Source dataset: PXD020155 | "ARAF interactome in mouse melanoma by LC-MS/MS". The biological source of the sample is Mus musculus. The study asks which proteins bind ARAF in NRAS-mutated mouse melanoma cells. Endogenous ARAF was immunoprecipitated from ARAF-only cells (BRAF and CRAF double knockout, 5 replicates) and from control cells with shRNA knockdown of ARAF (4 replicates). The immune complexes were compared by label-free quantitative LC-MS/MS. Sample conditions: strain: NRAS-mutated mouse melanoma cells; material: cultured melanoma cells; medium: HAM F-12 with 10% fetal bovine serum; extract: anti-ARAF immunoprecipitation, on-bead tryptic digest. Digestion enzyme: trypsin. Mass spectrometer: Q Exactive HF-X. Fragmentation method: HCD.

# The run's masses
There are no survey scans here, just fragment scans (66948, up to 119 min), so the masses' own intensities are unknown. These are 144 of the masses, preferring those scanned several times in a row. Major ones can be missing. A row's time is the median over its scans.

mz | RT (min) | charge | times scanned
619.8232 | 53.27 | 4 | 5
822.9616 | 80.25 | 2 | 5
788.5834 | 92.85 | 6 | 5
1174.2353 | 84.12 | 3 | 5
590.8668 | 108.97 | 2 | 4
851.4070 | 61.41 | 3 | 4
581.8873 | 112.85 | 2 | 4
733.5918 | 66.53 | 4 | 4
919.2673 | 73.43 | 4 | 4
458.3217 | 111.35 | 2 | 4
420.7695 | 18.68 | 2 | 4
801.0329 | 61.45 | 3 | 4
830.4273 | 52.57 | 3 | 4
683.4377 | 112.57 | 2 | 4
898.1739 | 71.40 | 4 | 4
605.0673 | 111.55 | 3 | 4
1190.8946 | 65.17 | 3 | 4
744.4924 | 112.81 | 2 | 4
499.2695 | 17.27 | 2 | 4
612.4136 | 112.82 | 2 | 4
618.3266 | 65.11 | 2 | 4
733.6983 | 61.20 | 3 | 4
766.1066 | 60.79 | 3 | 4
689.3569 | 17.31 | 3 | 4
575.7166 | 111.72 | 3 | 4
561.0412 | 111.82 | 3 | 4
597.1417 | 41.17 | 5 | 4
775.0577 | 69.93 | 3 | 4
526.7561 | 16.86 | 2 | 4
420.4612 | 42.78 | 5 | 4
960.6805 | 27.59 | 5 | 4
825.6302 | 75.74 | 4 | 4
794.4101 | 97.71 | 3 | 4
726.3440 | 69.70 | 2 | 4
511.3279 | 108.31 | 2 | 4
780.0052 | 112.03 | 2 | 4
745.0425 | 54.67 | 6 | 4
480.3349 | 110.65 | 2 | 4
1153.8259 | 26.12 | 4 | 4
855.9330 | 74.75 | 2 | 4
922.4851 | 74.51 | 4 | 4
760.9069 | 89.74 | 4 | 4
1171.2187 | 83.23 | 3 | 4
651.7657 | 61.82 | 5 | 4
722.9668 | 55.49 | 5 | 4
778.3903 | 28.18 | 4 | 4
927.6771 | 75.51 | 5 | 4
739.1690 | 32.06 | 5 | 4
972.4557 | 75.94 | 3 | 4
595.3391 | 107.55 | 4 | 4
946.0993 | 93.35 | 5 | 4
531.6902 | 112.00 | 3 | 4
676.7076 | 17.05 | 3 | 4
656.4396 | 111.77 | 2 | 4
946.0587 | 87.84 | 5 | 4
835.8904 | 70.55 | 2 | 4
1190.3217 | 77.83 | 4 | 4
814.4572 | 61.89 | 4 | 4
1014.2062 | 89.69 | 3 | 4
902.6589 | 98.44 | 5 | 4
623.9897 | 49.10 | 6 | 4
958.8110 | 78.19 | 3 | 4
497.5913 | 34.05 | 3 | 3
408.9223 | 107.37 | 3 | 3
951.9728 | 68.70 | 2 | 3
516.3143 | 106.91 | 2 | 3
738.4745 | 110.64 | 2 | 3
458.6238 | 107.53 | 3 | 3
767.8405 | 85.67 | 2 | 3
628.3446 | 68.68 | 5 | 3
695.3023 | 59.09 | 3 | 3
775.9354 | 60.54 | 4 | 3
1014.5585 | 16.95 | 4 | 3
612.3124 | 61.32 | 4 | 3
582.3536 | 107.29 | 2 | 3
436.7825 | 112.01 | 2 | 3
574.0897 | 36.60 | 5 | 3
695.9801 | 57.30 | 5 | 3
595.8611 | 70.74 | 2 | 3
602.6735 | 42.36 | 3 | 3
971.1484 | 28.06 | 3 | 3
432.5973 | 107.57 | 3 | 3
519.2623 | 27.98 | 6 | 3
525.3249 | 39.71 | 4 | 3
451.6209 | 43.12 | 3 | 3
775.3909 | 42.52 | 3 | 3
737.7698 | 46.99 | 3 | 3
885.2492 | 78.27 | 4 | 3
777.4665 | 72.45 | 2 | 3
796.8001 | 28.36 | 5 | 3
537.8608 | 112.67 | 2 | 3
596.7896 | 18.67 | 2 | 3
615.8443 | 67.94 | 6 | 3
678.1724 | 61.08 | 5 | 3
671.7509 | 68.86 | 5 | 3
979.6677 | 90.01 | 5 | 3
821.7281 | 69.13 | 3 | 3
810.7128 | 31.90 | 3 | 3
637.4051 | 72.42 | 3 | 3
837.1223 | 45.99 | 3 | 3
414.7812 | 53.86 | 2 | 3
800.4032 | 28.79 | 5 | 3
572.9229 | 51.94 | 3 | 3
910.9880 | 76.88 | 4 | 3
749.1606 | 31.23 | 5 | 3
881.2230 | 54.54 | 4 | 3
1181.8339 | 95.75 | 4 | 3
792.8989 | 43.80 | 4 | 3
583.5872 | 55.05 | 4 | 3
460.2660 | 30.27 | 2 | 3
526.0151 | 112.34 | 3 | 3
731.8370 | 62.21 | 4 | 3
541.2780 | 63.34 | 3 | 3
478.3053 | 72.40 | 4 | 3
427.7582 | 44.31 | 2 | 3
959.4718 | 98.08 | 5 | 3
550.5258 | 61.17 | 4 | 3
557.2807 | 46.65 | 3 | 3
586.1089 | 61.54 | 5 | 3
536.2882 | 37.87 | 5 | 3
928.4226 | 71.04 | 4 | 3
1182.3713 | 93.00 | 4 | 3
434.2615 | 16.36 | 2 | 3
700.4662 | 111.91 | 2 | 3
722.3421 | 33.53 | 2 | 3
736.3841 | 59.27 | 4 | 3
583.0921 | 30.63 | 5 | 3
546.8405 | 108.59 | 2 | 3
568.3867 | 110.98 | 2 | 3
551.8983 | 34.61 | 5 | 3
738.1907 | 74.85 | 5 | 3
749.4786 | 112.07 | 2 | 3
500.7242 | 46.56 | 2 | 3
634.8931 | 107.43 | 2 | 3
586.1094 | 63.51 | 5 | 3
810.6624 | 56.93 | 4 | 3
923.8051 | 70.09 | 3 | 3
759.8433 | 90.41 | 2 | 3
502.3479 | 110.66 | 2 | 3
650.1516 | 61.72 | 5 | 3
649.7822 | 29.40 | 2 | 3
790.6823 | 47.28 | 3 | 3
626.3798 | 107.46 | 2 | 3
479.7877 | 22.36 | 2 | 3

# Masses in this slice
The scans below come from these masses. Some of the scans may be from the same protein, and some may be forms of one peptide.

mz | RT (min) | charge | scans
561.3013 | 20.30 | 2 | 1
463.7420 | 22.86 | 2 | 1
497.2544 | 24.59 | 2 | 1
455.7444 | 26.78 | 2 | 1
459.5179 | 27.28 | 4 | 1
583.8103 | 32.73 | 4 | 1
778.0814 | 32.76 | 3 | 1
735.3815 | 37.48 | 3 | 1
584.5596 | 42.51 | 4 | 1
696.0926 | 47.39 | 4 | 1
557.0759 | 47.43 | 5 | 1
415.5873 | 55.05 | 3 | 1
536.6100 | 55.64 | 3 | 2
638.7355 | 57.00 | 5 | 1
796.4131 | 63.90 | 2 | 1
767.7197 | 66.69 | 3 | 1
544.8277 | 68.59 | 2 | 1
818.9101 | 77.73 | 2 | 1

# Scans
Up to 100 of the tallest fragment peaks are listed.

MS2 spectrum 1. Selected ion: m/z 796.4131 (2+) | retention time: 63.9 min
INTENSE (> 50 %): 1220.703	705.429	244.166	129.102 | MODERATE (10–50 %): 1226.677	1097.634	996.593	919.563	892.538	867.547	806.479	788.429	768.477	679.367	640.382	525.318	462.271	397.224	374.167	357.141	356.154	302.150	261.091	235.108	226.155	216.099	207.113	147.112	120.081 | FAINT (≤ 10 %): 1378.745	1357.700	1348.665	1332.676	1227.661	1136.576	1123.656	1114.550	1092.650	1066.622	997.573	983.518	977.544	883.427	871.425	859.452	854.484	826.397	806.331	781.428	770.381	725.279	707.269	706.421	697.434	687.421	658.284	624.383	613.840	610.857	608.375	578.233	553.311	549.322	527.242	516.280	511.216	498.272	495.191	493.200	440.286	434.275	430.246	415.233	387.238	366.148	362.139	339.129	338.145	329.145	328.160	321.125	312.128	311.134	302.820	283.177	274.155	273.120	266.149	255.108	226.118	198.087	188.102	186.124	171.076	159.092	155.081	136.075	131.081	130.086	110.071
Identified fragments:
- 147.112: y1 +K
- 244.166: y2 +P
- 430.246: y3 +W
- 640.382: y5 +PL
- 768.477: y6 +K
- 867.547: y7 +V
- 434.275: y7++
- 996.593: y8 +E
- 1097.634: y9 +T
- 549.322: y9++
- 1226.677: y10 +E
- 613.840: y10++
- 679.367: y11++ +M
- 235.108: b2 +SF
- 366.148: b3 +M
- 495.191: b4 +E
- 725.279: b6 +TE
- 1348.665: b11
- 129.102: y1-H2O
- 130.086: y1-NH3
- 226.155: y2-H2O
- 525.318: y4-H2O
- 578.233: b5-H2O
- 707.269: b6-H2O
- 806.331: b7-H2O
- 207.113: a2
- 362.139: int(MET)
- 397.224: int(PLW)
- 120.081: immonium F
- 159.092: immonium W
Candidate: SFMETEVKPLWPK
How sure: confident
From: Ubinuclein-2 (Ubn2, Q80WC1)

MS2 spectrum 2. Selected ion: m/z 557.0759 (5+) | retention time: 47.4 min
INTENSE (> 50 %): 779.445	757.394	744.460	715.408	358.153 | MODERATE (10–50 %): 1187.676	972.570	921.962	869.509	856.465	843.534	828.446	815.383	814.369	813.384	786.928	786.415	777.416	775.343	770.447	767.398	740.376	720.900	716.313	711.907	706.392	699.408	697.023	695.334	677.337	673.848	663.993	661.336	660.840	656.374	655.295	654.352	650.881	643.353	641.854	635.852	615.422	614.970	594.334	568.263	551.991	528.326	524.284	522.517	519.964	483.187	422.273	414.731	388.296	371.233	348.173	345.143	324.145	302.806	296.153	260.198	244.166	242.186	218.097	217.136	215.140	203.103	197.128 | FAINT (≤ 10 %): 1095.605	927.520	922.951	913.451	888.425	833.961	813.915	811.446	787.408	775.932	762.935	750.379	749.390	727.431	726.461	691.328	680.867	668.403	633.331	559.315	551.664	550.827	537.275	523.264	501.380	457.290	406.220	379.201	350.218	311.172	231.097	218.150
Identified fragments:
- 218.150: y2 +AK
- 680.867: y11++
- 749.390: y12++ +H
- 813.915: y13++ +E
- 921.962: y15++ +TD
- 614.970: y15+++
- 663.993: y16+++ +F
- 350.218: b3 +LVH
- 695.334: b6 +TED
- 348.173: b6++
- 740.376: y12-H2O++
- 913.451: y15-NH3++
Candidate: LVHTEDPFTDEHKERQEVEMLAK
How sure: probable
From: Ubinuclein-2 (Ubn2, Q80WC1)
Likely interfering peptide: HWPFM[Oxidation]VVNDAGRPK [z=3] - y2 244.166, b2 324.145, y4 457.290, y5 528.326, b4 568.263, y6 643.353, y7 757.394, b6 814.369, y8 856.465

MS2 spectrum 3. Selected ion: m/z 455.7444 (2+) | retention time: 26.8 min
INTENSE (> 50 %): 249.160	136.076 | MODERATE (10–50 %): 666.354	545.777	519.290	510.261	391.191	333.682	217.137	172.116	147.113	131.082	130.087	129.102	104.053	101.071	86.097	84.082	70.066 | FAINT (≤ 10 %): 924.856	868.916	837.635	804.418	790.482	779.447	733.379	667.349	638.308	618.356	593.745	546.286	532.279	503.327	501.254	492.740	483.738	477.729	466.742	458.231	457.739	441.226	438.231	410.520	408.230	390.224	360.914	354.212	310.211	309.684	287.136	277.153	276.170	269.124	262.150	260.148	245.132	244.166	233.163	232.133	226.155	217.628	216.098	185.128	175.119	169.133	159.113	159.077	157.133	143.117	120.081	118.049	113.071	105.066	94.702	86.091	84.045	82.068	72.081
Identified fragments:
- 175.119: y1 +R
- 262.150: y2 +S
- 391.191: y3 +E
- 519.290: y4 +K
- 260.148: y4++
- 666.354: y5 +F
- 333.682: y5++
- 779.447: y6 +L
- 390.224: y6++
- 245.132: b2 +ML
- 217.137: a2
- 84.045: immonium E-H2O
- 84.082: immonium K-NH3
- 86.097: immonium L/I
- 104.053: immonium M
- 120.081: immonium F
Candidate: MLFKESR
How sure: confident
From: Ubinuclein-2 (Ubn2, Q80WC1)
Likely interfering peptide: YIASQADDRSLK [z=3] - y1 147.113, b2 277.153, y4 503.327, y5 618.356, y6 733.379, y7 804.418

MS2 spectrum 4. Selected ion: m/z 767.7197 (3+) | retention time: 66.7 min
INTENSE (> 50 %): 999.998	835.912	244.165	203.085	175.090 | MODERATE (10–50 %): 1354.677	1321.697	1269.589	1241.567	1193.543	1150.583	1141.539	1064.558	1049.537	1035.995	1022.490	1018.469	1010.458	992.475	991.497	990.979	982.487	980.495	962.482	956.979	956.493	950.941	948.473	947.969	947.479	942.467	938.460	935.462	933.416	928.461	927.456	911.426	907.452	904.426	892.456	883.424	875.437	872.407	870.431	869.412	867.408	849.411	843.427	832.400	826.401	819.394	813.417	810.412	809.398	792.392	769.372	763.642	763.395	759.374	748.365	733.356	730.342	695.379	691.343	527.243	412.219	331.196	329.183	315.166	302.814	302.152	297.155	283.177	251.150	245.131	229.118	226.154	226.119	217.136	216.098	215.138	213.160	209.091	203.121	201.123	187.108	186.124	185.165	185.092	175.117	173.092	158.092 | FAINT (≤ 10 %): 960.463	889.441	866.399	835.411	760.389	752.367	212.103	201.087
Identified fragments:
- 244.165: y2 +PK
- 331.196: y3 +S
- 691.343: y7
- 935.462: y9 +PF
- 1022.490: y10 +S
- 1150.583: y11 +K
- 1354.677: y13 +GF
- 792.392: y15++ +TQ
- 835.912: y16++ +S
- 892.456: y17++ +I
- 999.998: y19++ +SQ
- 1049.537: y20++ +V
- 203.085: b2 +AM
- 302.152: b3 +V
- 226.154: y2-H2O
- 733.356: y14-NH3++
- 947.479: y18-H2O++
- 947.969: y18-NH3++
- 928.461: b9-H2O
- 175.090: a2
- 185.092: int(SP)
- 187.108: int(VS)
- 201.123: int(IS)
- 216.098: int(SQ)
- 297.155: int(VSQ-H2O)
- 315.166: int(VSQ)
- 329.183: int(SQI)
- 948.473: y18-NH3++ iso1
Candidate: AMVSQISTQGFKSPFSMAASPK with an M+1 precursor
How sure: confident
From: Ubinuclein-2 (Ubn2, Q80WC1)

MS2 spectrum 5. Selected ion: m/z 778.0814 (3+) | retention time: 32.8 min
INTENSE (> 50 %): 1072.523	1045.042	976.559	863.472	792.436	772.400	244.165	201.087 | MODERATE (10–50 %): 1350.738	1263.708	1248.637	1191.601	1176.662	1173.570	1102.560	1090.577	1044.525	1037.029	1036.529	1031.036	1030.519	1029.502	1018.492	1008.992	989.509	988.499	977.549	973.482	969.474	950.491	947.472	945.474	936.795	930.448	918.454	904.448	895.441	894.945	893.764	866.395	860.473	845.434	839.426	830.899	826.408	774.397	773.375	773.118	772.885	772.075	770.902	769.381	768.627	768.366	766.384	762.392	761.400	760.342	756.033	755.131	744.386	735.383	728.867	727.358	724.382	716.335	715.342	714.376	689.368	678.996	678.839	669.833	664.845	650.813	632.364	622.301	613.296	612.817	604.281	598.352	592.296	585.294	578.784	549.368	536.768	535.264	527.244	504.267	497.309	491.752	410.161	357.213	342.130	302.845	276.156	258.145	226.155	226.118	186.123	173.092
Identified fragments:
- 244.165: y2 +PK
- 497.309: y5 +GPV
- 598.352: y6 +T
- 792.436: y8 +GH
- 863.472: y9 +A
- 976.559: y10 +I
- 1176.662: y12 +SL
- 1263.708: y13 +S
- 632.364: y13++
- 1350.738: y14 +S
- 988.499: y20++
- 1102.560: y22++ +LD
- 357.213: b3 +KLD
- 774.397: b7
- 845.434: b8 +A
- 491.752: b9++ +H
- 535.264: b10++ +S
- 578.784: b11++ +S
- 622.301: b12++ +S
- 678.839: b13++ +L
- 735.383: b14++ +I
- 770.902: b15++ +A
- 918.454: b18++ +GHT
- 1045.042: b21++ +GPV
- 226.155: y2-H2O
- 1037.029: y21-H2O++
- 613.296: b12-H2O++
- 669.833: b13-H2O++
- 762.392: b15-NH3++
- 1036.529: b21-NH3++
- 772.075: precursor-H2O+++
- 772.400: precursor-NH3+++
- 173.092: int(TA)
Candidate: KLDSTQTAHSSSLIAGHTGPVPK
How sure: confident
From: Ubinuclein-2 (Ubn2, Q80WC1)

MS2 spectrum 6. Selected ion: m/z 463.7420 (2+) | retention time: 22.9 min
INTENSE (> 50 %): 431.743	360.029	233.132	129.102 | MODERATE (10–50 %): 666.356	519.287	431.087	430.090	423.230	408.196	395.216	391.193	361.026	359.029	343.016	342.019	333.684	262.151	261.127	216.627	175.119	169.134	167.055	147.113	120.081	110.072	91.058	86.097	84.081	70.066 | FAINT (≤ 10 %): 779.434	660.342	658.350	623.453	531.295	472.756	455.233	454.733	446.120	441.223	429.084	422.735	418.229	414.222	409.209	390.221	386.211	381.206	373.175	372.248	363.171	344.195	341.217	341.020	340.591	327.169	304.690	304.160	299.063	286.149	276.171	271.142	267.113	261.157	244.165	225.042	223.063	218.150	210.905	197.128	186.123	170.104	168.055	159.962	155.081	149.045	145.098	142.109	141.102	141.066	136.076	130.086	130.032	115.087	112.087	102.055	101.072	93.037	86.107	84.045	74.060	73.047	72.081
Against scan 3, this peptide measures about 16.00 Da heavier. Recurring here: that scan's y1, y2, y3, y4, y5, y5++, y6 and y6++. Shifted by that mass: scan 3's b2 to 261.127.
Identified fragments:
- 175.119: y1 +R
- 262.151: y2 +S
- 391.193: y3 +E
- 519.287: y4 +K
- 666.356: y5 +F
- 333.684: y5++
- 779.434: y6 +L
- 390.221: y6++
- 261.127: b2 +M[Oxidation]L
- 408.196: b3 +F
- 197.128: b2-CH4SO
- 344.195: b3-CH4SO
- 233.132: a2
- 431.743: precursor-CH4SO++
- 454.733: precursor-H2O++
- 455.233: precursor-NH3++
- 84.045: immonium E-H2O
- 84.081: immonium K-NH3
- 86.097: immonium L/I
- 102.055: immonium E
- 112.087: immonium R-NH3
- 120.081: immonium F
Candidate: M[Oxidation]LFKESR
How sure: confident
From: Ubinuclein-2 (Ubn2, Q80WC1)

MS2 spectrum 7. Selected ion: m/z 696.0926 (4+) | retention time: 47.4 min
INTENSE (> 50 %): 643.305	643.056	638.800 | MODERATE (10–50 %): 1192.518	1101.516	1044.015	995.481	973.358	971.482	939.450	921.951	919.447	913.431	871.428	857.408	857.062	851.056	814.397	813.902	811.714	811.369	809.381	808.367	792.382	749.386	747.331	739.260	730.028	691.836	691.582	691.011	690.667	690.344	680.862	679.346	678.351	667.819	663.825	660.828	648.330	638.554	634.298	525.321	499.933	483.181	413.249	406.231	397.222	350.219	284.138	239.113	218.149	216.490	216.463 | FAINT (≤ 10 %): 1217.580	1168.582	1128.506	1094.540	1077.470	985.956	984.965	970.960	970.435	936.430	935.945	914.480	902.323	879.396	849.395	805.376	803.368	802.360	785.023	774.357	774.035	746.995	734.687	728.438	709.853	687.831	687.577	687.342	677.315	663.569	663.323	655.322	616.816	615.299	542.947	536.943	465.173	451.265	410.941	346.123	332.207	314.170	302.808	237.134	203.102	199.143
The same neutral mass as scan 2, at another charge and at about the same time. The peaks in common include that scan's b3, y2, y11++, y12++, y13++ and y15++.
Identified fragments:
- 218.149: y2 +AK
- 616.816: y10++
- 680.862: y11++ +K
- 749.386: y12++ +H
- 499.933: y12+++
- 813.902: y13++ +E
- 542.947: y13+++
- 871.428: y14++ +D
- 921.951: y15++ +T
- 995.481: y16++ +F
- 1044.015: y17++ +P
- 1101.516: y18++ +D
- 734.687: y18+++
- 811.369: y20+++ +TE
- 857.062: y21+++ +H
- 643.056: y21++++
- 667.819: y22++++ +V
- 350.219: b3 +LVH
- 451.265: b4 +T
- 792.382: b7 +EDP
- 939.450: b8 +F
- 774.035: b19+++
- 913.431: y15-NH3++
- 332.207: b3-H2O
- 677.315: b6-H2O
- 691.582: precursor-H2O++++
- 691.836: precursor-NH3++++
- 346.123: int(TED)
- 483.181: int(HTED)
- 643.305: y21++++ iso1
- 814.397: y13++ iso1
Candidate: LVHTEDPFTDEHKERQEVEMLAK
How sure: confident
From: Ubinuclein-2 (Ubn2, Q80WC1)

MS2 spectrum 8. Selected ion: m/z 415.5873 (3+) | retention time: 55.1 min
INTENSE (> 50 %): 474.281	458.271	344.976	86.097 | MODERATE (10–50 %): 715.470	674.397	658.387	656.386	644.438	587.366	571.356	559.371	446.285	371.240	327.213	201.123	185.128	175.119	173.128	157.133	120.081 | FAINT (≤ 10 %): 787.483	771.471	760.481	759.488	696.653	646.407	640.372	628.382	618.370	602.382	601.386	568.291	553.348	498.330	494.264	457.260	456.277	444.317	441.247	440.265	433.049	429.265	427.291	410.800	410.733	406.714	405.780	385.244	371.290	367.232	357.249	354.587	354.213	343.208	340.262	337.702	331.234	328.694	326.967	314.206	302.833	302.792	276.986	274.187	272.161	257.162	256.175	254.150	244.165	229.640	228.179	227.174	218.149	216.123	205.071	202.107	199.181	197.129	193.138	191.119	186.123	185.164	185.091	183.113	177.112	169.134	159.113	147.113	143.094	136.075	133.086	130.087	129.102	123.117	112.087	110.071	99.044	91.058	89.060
Identified fragments:
- 175.119: y1 +R
- 274.187: y2 +V
- 371.240: y3 +P
- 186.123: y3++
- 458.271: y4 +S
- 229.640: y4++
- 571.356: y5 +L
- 658.387: y6 +S
- 771.471: y7 +I
- 256.175: b2 +RV
- 327.213: b3 +A
- 474.281: b4 +F
- 587.366: b5 +I
- 674.397: b6 +S
- 337.702: b6++
- 787.483: b7 +L
- 257.162: y2-NH3
- 354.213: y3-NH3
- 440.265: y4-H2O
- 441.247: y4-NH3
- 553.348: y5-H2O
- 640.372: y6-H2O
- 120.081: b2-NH3++
- 656.386: b6-H2O
- 328.694: b6-H2O++
- 228.179: a2
- 446.285: a4
- 559.371: a5
- 759.488: a7
- 169.134: int(PV-CO)
- 173.128: int(IS-CO)
- 183.113: int(IS-H2O)
- 185.091: int(SP)
- 197.129: int(PV)
- 201.123: int(IS)
- 314.206: int(ISL)
- 86.097: immonium L/I
- 112.087: immonium R-NH3
Candidate: RVAFISLSPVR
How sure: confident
From: Ubinuclein-2 (Ubn2, Q80WC1)
Likely interfering peptide: IASLLLAK [z=2] - y1 147.113, b2 185.128, y2 218.149, b3 272.161, y3 331.234, b4 385.244, y4 444.317, b5 498.330, y6 644.438, y7 715.470

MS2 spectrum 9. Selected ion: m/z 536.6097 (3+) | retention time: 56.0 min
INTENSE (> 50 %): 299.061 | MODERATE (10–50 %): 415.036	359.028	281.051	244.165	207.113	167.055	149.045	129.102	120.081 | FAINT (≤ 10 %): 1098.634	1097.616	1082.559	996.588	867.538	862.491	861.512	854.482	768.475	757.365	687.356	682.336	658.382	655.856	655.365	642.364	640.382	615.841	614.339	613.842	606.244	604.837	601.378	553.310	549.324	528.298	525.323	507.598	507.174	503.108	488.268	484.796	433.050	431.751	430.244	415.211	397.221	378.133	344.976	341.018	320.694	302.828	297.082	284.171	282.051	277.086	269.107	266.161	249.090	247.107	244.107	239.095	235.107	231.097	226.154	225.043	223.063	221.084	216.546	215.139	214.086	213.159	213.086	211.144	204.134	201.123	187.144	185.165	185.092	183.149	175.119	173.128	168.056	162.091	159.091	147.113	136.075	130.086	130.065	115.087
Relative to scan 1, this peptide measures about 16.00 Da heavier. The peaks in common include scan 1's y2, y3, y5, y6, y7, y8, y9++ and y10++. Shifted by that mass, divided by the ion's charge: scan 1's y11++ to 687.356.
Identified fragments:
- 147.113: y1 +K
- 244.165: y2 +P
- 430.244: y3 +W
- 640.382: y5 +PL
- 320.694: y5++
- 768.475: y6 +K
- 867.538: y7 +V
- 996.588: y8 +E
- 549.324: y9++ +T
- 613.842: y10++ +E
- 687.356: y11++ +M[Oxidation]
- 507.598: y12+++ +F
- 235.107: b2 +SF
- 129.102: y1-H2O
- 130.086: y1-NH3
- 226.154: y2-H2O
- 604.837: y10-H2O++
- 655.365: y11-CH4SO++
- 207.113: a2
- 378.133: int(M[Oxidation]ET)
- 397.221: int(PLW)
- 507.174: int(M[Oxidation]ETE)
- 120.081: immonium F
- 159.091: immonium W
- 614.339: y10++ iso1
Candidate: SFM[Oxidation]ETEVKPLWPK
How sure: confident
From: Ubinuclein-2 (Ubn2, Q80WC1)

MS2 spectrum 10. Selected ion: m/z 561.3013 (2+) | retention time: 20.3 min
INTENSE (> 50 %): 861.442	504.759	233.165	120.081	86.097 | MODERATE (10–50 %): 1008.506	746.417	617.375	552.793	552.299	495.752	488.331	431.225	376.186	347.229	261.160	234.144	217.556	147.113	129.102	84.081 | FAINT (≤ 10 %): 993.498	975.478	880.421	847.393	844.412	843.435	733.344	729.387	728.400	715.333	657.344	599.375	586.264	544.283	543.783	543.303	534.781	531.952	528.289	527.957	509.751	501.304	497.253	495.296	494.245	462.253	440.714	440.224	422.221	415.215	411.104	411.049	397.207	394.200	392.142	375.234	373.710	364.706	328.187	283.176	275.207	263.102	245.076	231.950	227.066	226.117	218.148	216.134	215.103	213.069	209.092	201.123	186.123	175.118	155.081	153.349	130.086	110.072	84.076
Identified fragments:
- 147.113: y1 +K
- 275.207: y2 +K
- 488.331: y4 +GR
- 617.375: y5 +E
- 746.417: y6 +E
- 373.710: y6++
- 861.442: y7 +D
- 431.225: y7++
- 1008.506: y8 +F
- 504.759: y8++
- 261.160: b2 +LF
- 376.186: b3 +D
- 847.393: b7
- 975.478: b8 +K
- 129.102: y1-H2O
- 130.086: y1-NH3
- 728.400: y6-H2O
- 729.387: y6-NH3
- 364.706: y6-H2O++
- 843.435: y7-H2O
- 844.412: y7-NH3
- 422.221: y7-H2O++
- 495.752: y8-H2O++
- 233.165: a2
- 552.299: precursor-H2O++
- 552.793: precursor-NH3++
- 227.066: int(DE-H2O)
- 245.076: int(DE)
- 263.102: int(FD)
- 392.142: int(FDE)
- 84.081: immonium K-NH3
- 86.097: immonium L/I
- 120.081: immonium F
Candidate: LFDEEGRKK
How sure: confident
From: Ubinuclein-2 (Ubn2, Q80WC1)

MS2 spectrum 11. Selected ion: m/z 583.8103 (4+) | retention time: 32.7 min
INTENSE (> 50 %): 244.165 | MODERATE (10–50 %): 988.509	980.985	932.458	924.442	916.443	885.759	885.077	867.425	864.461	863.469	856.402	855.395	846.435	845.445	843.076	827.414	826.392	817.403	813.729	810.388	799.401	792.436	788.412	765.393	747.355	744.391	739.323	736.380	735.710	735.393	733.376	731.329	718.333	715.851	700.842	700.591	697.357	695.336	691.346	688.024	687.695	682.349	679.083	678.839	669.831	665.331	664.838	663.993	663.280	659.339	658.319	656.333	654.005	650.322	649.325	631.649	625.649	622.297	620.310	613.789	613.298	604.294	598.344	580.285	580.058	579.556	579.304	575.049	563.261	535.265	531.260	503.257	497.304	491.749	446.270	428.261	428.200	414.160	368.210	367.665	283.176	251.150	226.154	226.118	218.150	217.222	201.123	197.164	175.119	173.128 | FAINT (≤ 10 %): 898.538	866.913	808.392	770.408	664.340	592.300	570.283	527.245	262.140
Same neutral mass as scan 5, in a different charge state and at about the same time. Recurring here: that scan's b13++, b14++, y2, y5, y6, y8, y9 and y20++.
Identified fragments:
- 244.165: y2 +PK
- 497.304: y5 +GPV
- 598.344: y6 +T
- 368.210: y7++ +H
- 792.436: y8 +G
- 863.469: y9 +A
- 744.391: y15++
- 988.509: y20++
- 659.339: y20+++
- 845.445: b8
- 491.749: b9++ +H
- 535.265: b10++ +S
- 622.297: b12++ +SS
- 678.839: b13++ +L
- 735.393: b14++ +I
- 799.401: b16++ +AG
- 631.649: b19+++ +HTG
- 663.993: b20+++ +P
- 226.154: y2-H2O
- 846.435: y9-NH3
- 656.333: b6-NH3
- 827.414: b8-H2O
- 613.298: b12-H2O++
- 613.789: b12-NH3++
- 669.831: b13-H2O++
- 579.304: precursor-H2O++++
- 579.556: precursor-NH3++++
Candidate: KLDSTQTAHSSSLIAGHTGPVPK
How sure: confident
From: Ubinuclein-2 (Ubn2, Q80WC1)

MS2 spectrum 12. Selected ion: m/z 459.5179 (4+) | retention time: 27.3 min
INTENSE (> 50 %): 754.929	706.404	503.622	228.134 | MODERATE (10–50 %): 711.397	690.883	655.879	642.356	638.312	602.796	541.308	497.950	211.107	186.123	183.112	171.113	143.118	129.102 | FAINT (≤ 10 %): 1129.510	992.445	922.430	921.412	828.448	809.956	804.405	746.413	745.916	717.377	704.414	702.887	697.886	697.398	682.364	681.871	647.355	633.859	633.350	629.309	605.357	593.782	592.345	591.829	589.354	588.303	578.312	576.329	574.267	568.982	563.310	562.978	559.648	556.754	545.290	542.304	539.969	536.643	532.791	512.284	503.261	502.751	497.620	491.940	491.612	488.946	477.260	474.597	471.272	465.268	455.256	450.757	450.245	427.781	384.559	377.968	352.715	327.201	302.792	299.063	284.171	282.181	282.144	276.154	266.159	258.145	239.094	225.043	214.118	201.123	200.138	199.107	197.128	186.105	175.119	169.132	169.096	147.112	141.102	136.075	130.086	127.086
Identified fragments:
- 147.112: y1 +K
- 276.154: y2 +E
- 828.448: y7
- 541.308: y9++ +PR
- 605.357: y10++ +K
- 655.879: y11++ +T
- 706.404: y12++ +T
- 471.272: y12+++
- 754.929: y13++ +P
- 503.622: y13+++
- 377.968: y13++++
- 536.643: y14+++ +V
- 228.134: b2 +LN
- 327.201: b3 +V
- 129.102: y1-H2O
- 130.086: y1-NH3
- 258.145: y2-H2O
- 532.791: y9-NH3++
- 697.398: y12-H2O++
- 697.886: y12-NH3++
- 745.916: y13-H2O++
- 746.413: y13-NH3++
- 211.107: b2-NH3
- 200.138: a2
- 455.256: precursor-NH3++++
- 143.118: int(GL-CO)
- 169.132: int(VP-CO)
- 171.113: int(GL)
- 186.123: int(NV-CO)
- 197.128: int(VP)
- 199.107: int(PT)
- 214.118: int(NV)
Candidate: LNVPTTKPRPGLREEK
How sure: confident
From: Ubinuclein-2 (Ubn2, Q80WC1)

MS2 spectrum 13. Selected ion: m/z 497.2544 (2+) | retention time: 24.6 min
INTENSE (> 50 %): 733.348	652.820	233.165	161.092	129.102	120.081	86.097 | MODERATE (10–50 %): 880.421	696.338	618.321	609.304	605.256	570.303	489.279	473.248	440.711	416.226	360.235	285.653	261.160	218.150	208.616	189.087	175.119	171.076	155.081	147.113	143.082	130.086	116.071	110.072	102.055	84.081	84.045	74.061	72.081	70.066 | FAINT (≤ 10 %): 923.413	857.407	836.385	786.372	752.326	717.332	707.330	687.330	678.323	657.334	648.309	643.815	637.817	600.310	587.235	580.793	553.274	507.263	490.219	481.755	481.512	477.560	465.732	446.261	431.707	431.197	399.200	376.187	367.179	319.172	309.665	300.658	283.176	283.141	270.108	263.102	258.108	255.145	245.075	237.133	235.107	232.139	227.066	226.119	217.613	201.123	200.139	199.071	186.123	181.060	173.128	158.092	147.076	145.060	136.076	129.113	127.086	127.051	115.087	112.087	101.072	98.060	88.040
Relative to scan 10, the neutral mass is about 128.09 Da lighter. Recurring here: that scan's b2, b3 and y1. Moved by the same mass, divided by the ion's charge: scan 10's y4 to 360.235 (y3 here), y5 to 489.279 (y4 here), y6 to 618.321 (y5 here), y6++ to 309.665 (y5++ here), y7 to 733.348 (y6 here).
Identified fragments:
- 147.113: y1 +K
- 360.235: y3 +GR
- 489.279: y4 +E
- 618.321: y5 +E
- 309.665: y5++
- 733.348: y6 +D
- 367.179: y6++
- 880.421: y7 +F
- 440.711: y7++
- 261.160: b2 +LF
- 376.187: b3 +D
- 129.102: y1-H2O
- 130.086: y1-NH3
- 600.310: y5-H2O
- 300.658: y5-H2O++
- 431.707: y7-H2O++
- 233.165: a2
- 84.045: immonium E-H2O
- 84.081: immonium K-NH3
- 86.097: immonium L/I
- 88.040: immonium D
- 102.055: immonium E
- 112.087: immonium R-NH3
- 120.081: immonium F
- 129.113: immonium R
Candidate: LFDEEGRK
How sure: confident
From: Ubinuclein-2 (Ubn2, Q80WC1)
Likely interfering peptide: TSSGFRAESPGPGSR [z=3] - y1 175.119, b2 189.087, y3 319.172, y4 416.226, y5 473.248, y6 570.303, y7 657.334, y8 786.372, b8 836.385, y9 857.407

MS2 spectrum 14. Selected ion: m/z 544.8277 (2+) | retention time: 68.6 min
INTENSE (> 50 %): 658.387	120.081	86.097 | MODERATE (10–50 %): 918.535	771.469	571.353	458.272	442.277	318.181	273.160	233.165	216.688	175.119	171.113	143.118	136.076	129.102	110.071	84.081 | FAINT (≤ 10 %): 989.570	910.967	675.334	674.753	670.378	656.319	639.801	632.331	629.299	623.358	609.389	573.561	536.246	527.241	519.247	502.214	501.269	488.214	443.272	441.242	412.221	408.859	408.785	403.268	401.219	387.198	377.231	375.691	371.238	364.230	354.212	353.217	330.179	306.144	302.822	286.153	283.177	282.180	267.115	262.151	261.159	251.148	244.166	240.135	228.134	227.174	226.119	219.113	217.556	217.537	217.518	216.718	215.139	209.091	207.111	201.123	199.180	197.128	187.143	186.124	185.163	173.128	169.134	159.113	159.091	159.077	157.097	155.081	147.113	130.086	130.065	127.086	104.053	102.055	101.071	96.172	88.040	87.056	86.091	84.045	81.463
Compared with scan 8, this peptide measures about 156.10 Da lighter. The peaks in common include scan 8's y1, y3, y4, y5, y6 and y7. Shifted by that mass: that scan's b3 to 171.113 (b2 here), b4 to 318.181 (b3 here).
Identified fragments:
- 175.119: y1 +R
- 371.238: y3 +PV
- 458.272: y4 +S
- 571.353: y5 +L
- 658.387: y6 +S
- 771.469: y7 +I
- 918.535: y8 +F
- 989.570: y9 +A
- 171.113: b2 +VA
- 318.181: b3 +F
- 354.212: y3-NH3
- 441.242: y4-NH3
- 377.231: y7-H2O++
- 143.118: a2
- 169.134: int(PV-CO)
- 173.128: int(IS-CO)
- 197.128: int(PV)
- 201.123: int(IS)
- 219.113: int(AF)
- 233.165: int(FI-CO)
- 261.159: int(FI)
- 86.097: immonium L/I
- 120.081: immonium F
Candidate: VAFISLSPVR
How sure: confident
From: Ubinuclein-2 (Ubn2, Q80WC1)

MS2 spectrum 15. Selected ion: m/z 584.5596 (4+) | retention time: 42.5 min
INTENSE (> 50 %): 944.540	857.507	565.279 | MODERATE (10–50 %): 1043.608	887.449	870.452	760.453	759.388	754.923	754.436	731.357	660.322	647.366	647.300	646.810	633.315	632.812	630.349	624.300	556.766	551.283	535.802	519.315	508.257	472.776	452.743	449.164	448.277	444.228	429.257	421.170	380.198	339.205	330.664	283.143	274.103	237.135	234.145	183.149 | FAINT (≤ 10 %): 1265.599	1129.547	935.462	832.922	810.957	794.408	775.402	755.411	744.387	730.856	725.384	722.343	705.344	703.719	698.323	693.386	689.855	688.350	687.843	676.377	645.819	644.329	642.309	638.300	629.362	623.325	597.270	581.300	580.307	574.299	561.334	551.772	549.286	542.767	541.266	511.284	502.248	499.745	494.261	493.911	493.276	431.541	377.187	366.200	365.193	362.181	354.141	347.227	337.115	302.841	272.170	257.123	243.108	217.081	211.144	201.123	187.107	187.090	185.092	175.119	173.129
Identified fragments:
- 234.145: y2 +SK
- 347.227: y3 +I
- 448.277: y4 +T
- 519.315: y5 +A
- 647.366: y6 +Q
- 760.453: y7 +L
- 857.507: y8 +P
- 429.257: y8++
- 944.540: y9 +S
- 472.776: y9++
- 1043.608: y10 +V
- 237.135: b2 +VH
- 365.193: b3 +Q
- 502.248: b4 +H
- 660.322: b6 +SA
- 330.664: b6++
- 759.388: b7 +V
- 380.198: b7++
- 887.449: b8 +Q
- 444.228: b8++
- 508.257: b9++ +Q
- 1129.547: b10 +N
- 565.279: b10++
- 377.187: b10+++
- 646.810: b11++ +Y
- 431.541: b11+++
- 629.362: y6-H2O
- 630.349: y6-NH3
- 642.309: b6-H2O
- 499.745: b9-NH3++
- 556.766: b10-NH3++
- 638.300: b11-NH3++
- 730.856: b13-H2O++
- 935.462: b17-H2O++
- 580.307: precursor-NH3++++
- 173.129: int(IS-CO)
- 183.149: int(PL-CO)
- 185.092: int(SP)
- 187.107: int(VS)
- 201.123: int(IS)
- 211.144: int(PL)
- 243.108: int(QN)
- 257.123: int(QQ)
- 339.205: int(PLQ)
- 511.284: int(PLQAT)
- 731.357: b13-H2O++ iso1
Candidate: VHQHSAVQQNYVSPLQATISK
How sure: confident
From: Ubinuclein-2 (Ubn2, Q80WC1)

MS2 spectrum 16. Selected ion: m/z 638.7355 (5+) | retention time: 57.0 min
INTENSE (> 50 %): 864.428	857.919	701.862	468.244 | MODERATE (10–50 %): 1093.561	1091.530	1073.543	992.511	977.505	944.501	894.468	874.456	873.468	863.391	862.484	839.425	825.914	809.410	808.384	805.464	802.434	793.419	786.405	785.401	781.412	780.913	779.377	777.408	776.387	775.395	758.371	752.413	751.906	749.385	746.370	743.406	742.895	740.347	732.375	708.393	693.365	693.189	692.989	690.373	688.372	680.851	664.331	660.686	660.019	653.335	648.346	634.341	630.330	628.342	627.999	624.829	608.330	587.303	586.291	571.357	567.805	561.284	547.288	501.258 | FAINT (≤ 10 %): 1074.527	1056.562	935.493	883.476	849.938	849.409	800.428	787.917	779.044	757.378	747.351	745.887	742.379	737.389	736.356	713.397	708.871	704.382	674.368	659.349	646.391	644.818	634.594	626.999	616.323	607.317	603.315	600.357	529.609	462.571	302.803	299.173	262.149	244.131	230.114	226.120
Identified fragments:
- 262.149: y2 +SR
- 571.357: y5 +PLV
- 805.464: y7 +PH
- 862.484: y8 +G
- 567.805: y11++ +GSQ
- 624.829: y12++ +N
- 653.335: y13++ +G
- 701.862: y14++ +P
- 468.244: y14+++
- 529.609: y16+++ +PS
- 944.501: y19++ +LST
- 603.315: b10++
- 708.393: b12++ +PL
- 751.906: b13++ +S
- 802.434: b14++ +T
- 894.468: b16++ +PS
- 616.323: y12-NH3++
- 644.818: y13-NH3++
- 785.401: y16-NH3++
- 935.493: y19-H2O++
- 1074.527: b9-H2O
- 742.895: b13-H2O++
- 743.406: b13-NH3++
- 793.419: b14-H2O++
- 752.413: b13++ iso1
Candidate: TSDKPLMYRLPLSTPSPGNGSQGPHPLVSR
How sure: probable
From: Ubinuclein-2 (Ubn2, Q80WC1)
Likely interfering peptide: AMEAAQLADDLK [z=2] - y5 561.284, y6 674.368, y8 873.468, y10 1073.543

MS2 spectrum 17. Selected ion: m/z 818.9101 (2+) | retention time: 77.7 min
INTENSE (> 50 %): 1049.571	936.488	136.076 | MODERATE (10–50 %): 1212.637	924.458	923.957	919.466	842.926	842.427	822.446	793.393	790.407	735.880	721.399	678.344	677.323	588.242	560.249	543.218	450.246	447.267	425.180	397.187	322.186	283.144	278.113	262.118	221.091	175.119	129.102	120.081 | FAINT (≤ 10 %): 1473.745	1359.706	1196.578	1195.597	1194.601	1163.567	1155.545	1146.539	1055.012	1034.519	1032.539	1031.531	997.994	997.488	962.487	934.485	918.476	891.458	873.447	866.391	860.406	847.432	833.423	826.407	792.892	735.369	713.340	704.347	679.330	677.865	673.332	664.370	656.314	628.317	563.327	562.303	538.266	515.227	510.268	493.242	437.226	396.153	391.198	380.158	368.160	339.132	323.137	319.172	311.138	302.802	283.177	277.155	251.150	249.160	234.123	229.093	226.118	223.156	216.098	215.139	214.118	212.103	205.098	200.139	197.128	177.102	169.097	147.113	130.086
Identified fragments:
- 175.119: y1 +R
- 322.186: y2 +F
- 450.246: y3 +Q
- 563.327: y4 +L
- 664.370: y5 +T
- 721.399: y6 +G
- 822.446: y7 +T
- 936.488: y8 +N
- 1049.571: y9 +I
- 1212.637: y10 +Y
- 1359.706: y11 +F
- 1473.745: y13 +GG
- 221.091: b2 +YG
- 278.113: b3 +G
- 425.180: b4 +F
- 588.242: b5 +Y
- 918.476: y8-H2O
- 919.466: y8-NH3
- 1032.539: y9-NH3
- 1195.597: y10-NH3
- 397.187: a4
- 560.249: a5
- 177.102: int(GF-CO)
- 197.128: int(TL-H2O)
- 205.098: int(GF)
- 215.139: int(TL)
- 216.098: int(NT)
- 249.160: int(YI-CO)
- 262.118: int(GGF)
- 277.155: int(YI)
- 283.144: int(FY-CO)
- 311.138: int(FY)
- 368.160: int(GFY)
- 391.198: int(YIN)
- 538.266: int(FYIN)
- 120.081: immonium F
- 136.076: immonium Y
Candidate: YGGFYINTGTLQFR
How sure: confident
From: Ubinuclein-2 (Ubn2, Q80WC1)

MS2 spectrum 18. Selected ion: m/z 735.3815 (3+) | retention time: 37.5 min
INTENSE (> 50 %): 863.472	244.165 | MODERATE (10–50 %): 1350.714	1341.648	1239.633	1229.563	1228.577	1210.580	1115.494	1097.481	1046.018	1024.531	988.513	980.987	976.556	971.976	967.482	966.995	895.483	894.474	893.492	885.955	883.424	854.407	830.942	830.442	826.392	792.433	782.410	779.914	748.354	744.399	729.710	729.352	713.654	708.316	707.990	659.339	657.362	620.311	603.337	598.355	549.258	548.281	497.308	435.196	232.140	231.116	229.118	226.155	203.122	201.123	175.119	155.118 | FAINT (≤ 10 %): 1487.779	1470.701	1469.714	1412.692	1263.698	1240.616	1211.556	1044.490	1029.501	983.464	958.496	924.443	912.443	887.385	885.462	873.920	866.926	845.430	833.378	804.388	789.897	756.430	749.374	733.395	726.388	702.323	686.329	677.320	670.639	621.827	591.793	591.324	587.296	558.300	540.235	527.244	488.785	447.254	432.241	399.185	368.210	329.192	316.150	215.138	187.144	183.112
Compared with scan 11, the neutral mass is about 128.09 Da lighter. The peaks in common include that scan's y5, y6, y7++, y8, y9, y15++, y20++ and y20+++.
Identified fragments:
- 244.165: y2 +PK
- 497.308: y5 +GPV
- 598.355: y6 +T
- 368.210: y7++ +H
- 792.433: y8 +G
- 863.472: y9 +A
- 432.241: y9++
- 976.556: y10 +I
- 488.785: y10++
- 1263.698: y13 +SSL
- 1350.714: y14 +S
- 1487.779: y15 +H
- 744.399: y15++
- 779.914: y16++ +A
- 830.442: y17++ +T
- 894.474: y18++ +Q
- 988.513: y20++ +ST
- 659.339: y20+++
- 1046.018: y21++ +D
- 229.118: b2 +LD
- 316.150: b3 +S
- 854.407: b8
- 1115.494: b11 +SSS
- 1228.577: b12 +L
- 1341.648: b13 +I
- 1412.692: b14 +A
- 1469.714: b15 +G
- 980.987: b20++
- 1029.501: b21++ +P
- 226.155: y2-H2O
- 885.462: y18-H2O++
- 885.955: y18-NH3++
- 399.185: b4-H2O
- 527.244: b5-H2O
- 1097.481: b11-H2O
- 1210.580: b12-H2O
- 1211.556: b12-NH3
- 873.920: b18-H2O++
- 971.976: b20-H2O++
- 201.123: a2
- 729.710: precursor-NH3+++
- 830.942: y17++ iso1
Candidate: LDSTQTAHSSSLIAGHTGPVPK
How sure: confident
From: Ubinuclein-2 (Ubn2, Q80WC1)

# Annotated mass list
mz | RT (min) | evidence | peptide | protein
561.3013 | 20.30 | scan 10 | LFDEEGRKK | Ubn2
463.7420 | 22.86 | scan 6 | M[Oxidation]LFKESR | Ubn2
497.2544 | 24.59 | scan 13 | LFDEEGRK | Ubn2
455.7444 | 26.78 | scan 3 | MLFKESR | Ubn2
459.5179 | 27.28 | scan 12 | LNVPTTKPRPGLREEK | Ubn2
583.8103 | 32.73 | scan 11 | KLDSTQTAHSSSLIAGHTGPVPK | Ubn2
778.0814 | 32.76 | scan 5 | KLDSTQTAHSSSLIAGHTGPVPK | Ubn2
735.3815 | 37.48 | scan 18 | LDSTQTAHSSSLIAGHTGPVPK | Ubn2
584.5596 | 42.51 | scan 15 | VHQHSAVQQNYVSPLQATISK | Ubn2
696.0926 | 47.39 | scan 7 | LVHTEDPFTDEHKERQEVEMLAK | Ubn2
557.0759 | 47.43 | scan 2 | LVHTEDPFTDEHKERQEVEMLAK | Ubn2
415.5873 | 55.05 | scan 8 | RVAFISLSPVR | Ubn2
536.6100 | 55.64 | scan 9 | SFM[Oxidation]ETEVKPLWPK | Ubn2
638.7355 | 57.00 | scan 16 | TSDKPLMYRLPLSTPSPGNGSQGPHPLVSR | Ubn2
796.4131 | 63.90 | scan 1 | SFMETEVKPLWPK | Ubn2
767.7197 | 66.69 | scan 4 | AMVSQISTQGFKSPFSMAASPK with an M+1 precursor | Ubn2
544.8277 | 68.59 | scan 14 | VAFISLSPVR | Ubn2
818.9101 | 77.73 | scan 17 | YGGFYINTGTLQFR | Ubn2

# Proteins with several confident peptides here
- Scans 1, 2, 3, 4, 5, 6, 7, 8, 9, 10, 11, 12, 13, 14, 15, 16, 17 and 18: 14 peptides of Ubinuclein-2 (Ubn2, Q80WC1). These scans cover residues 6-16, 145-167, 220-233, 455-463, 626-638, 645-651, 759-774, 789-811, 897-917, 941-970 and 985-1006 of its 1314 residues.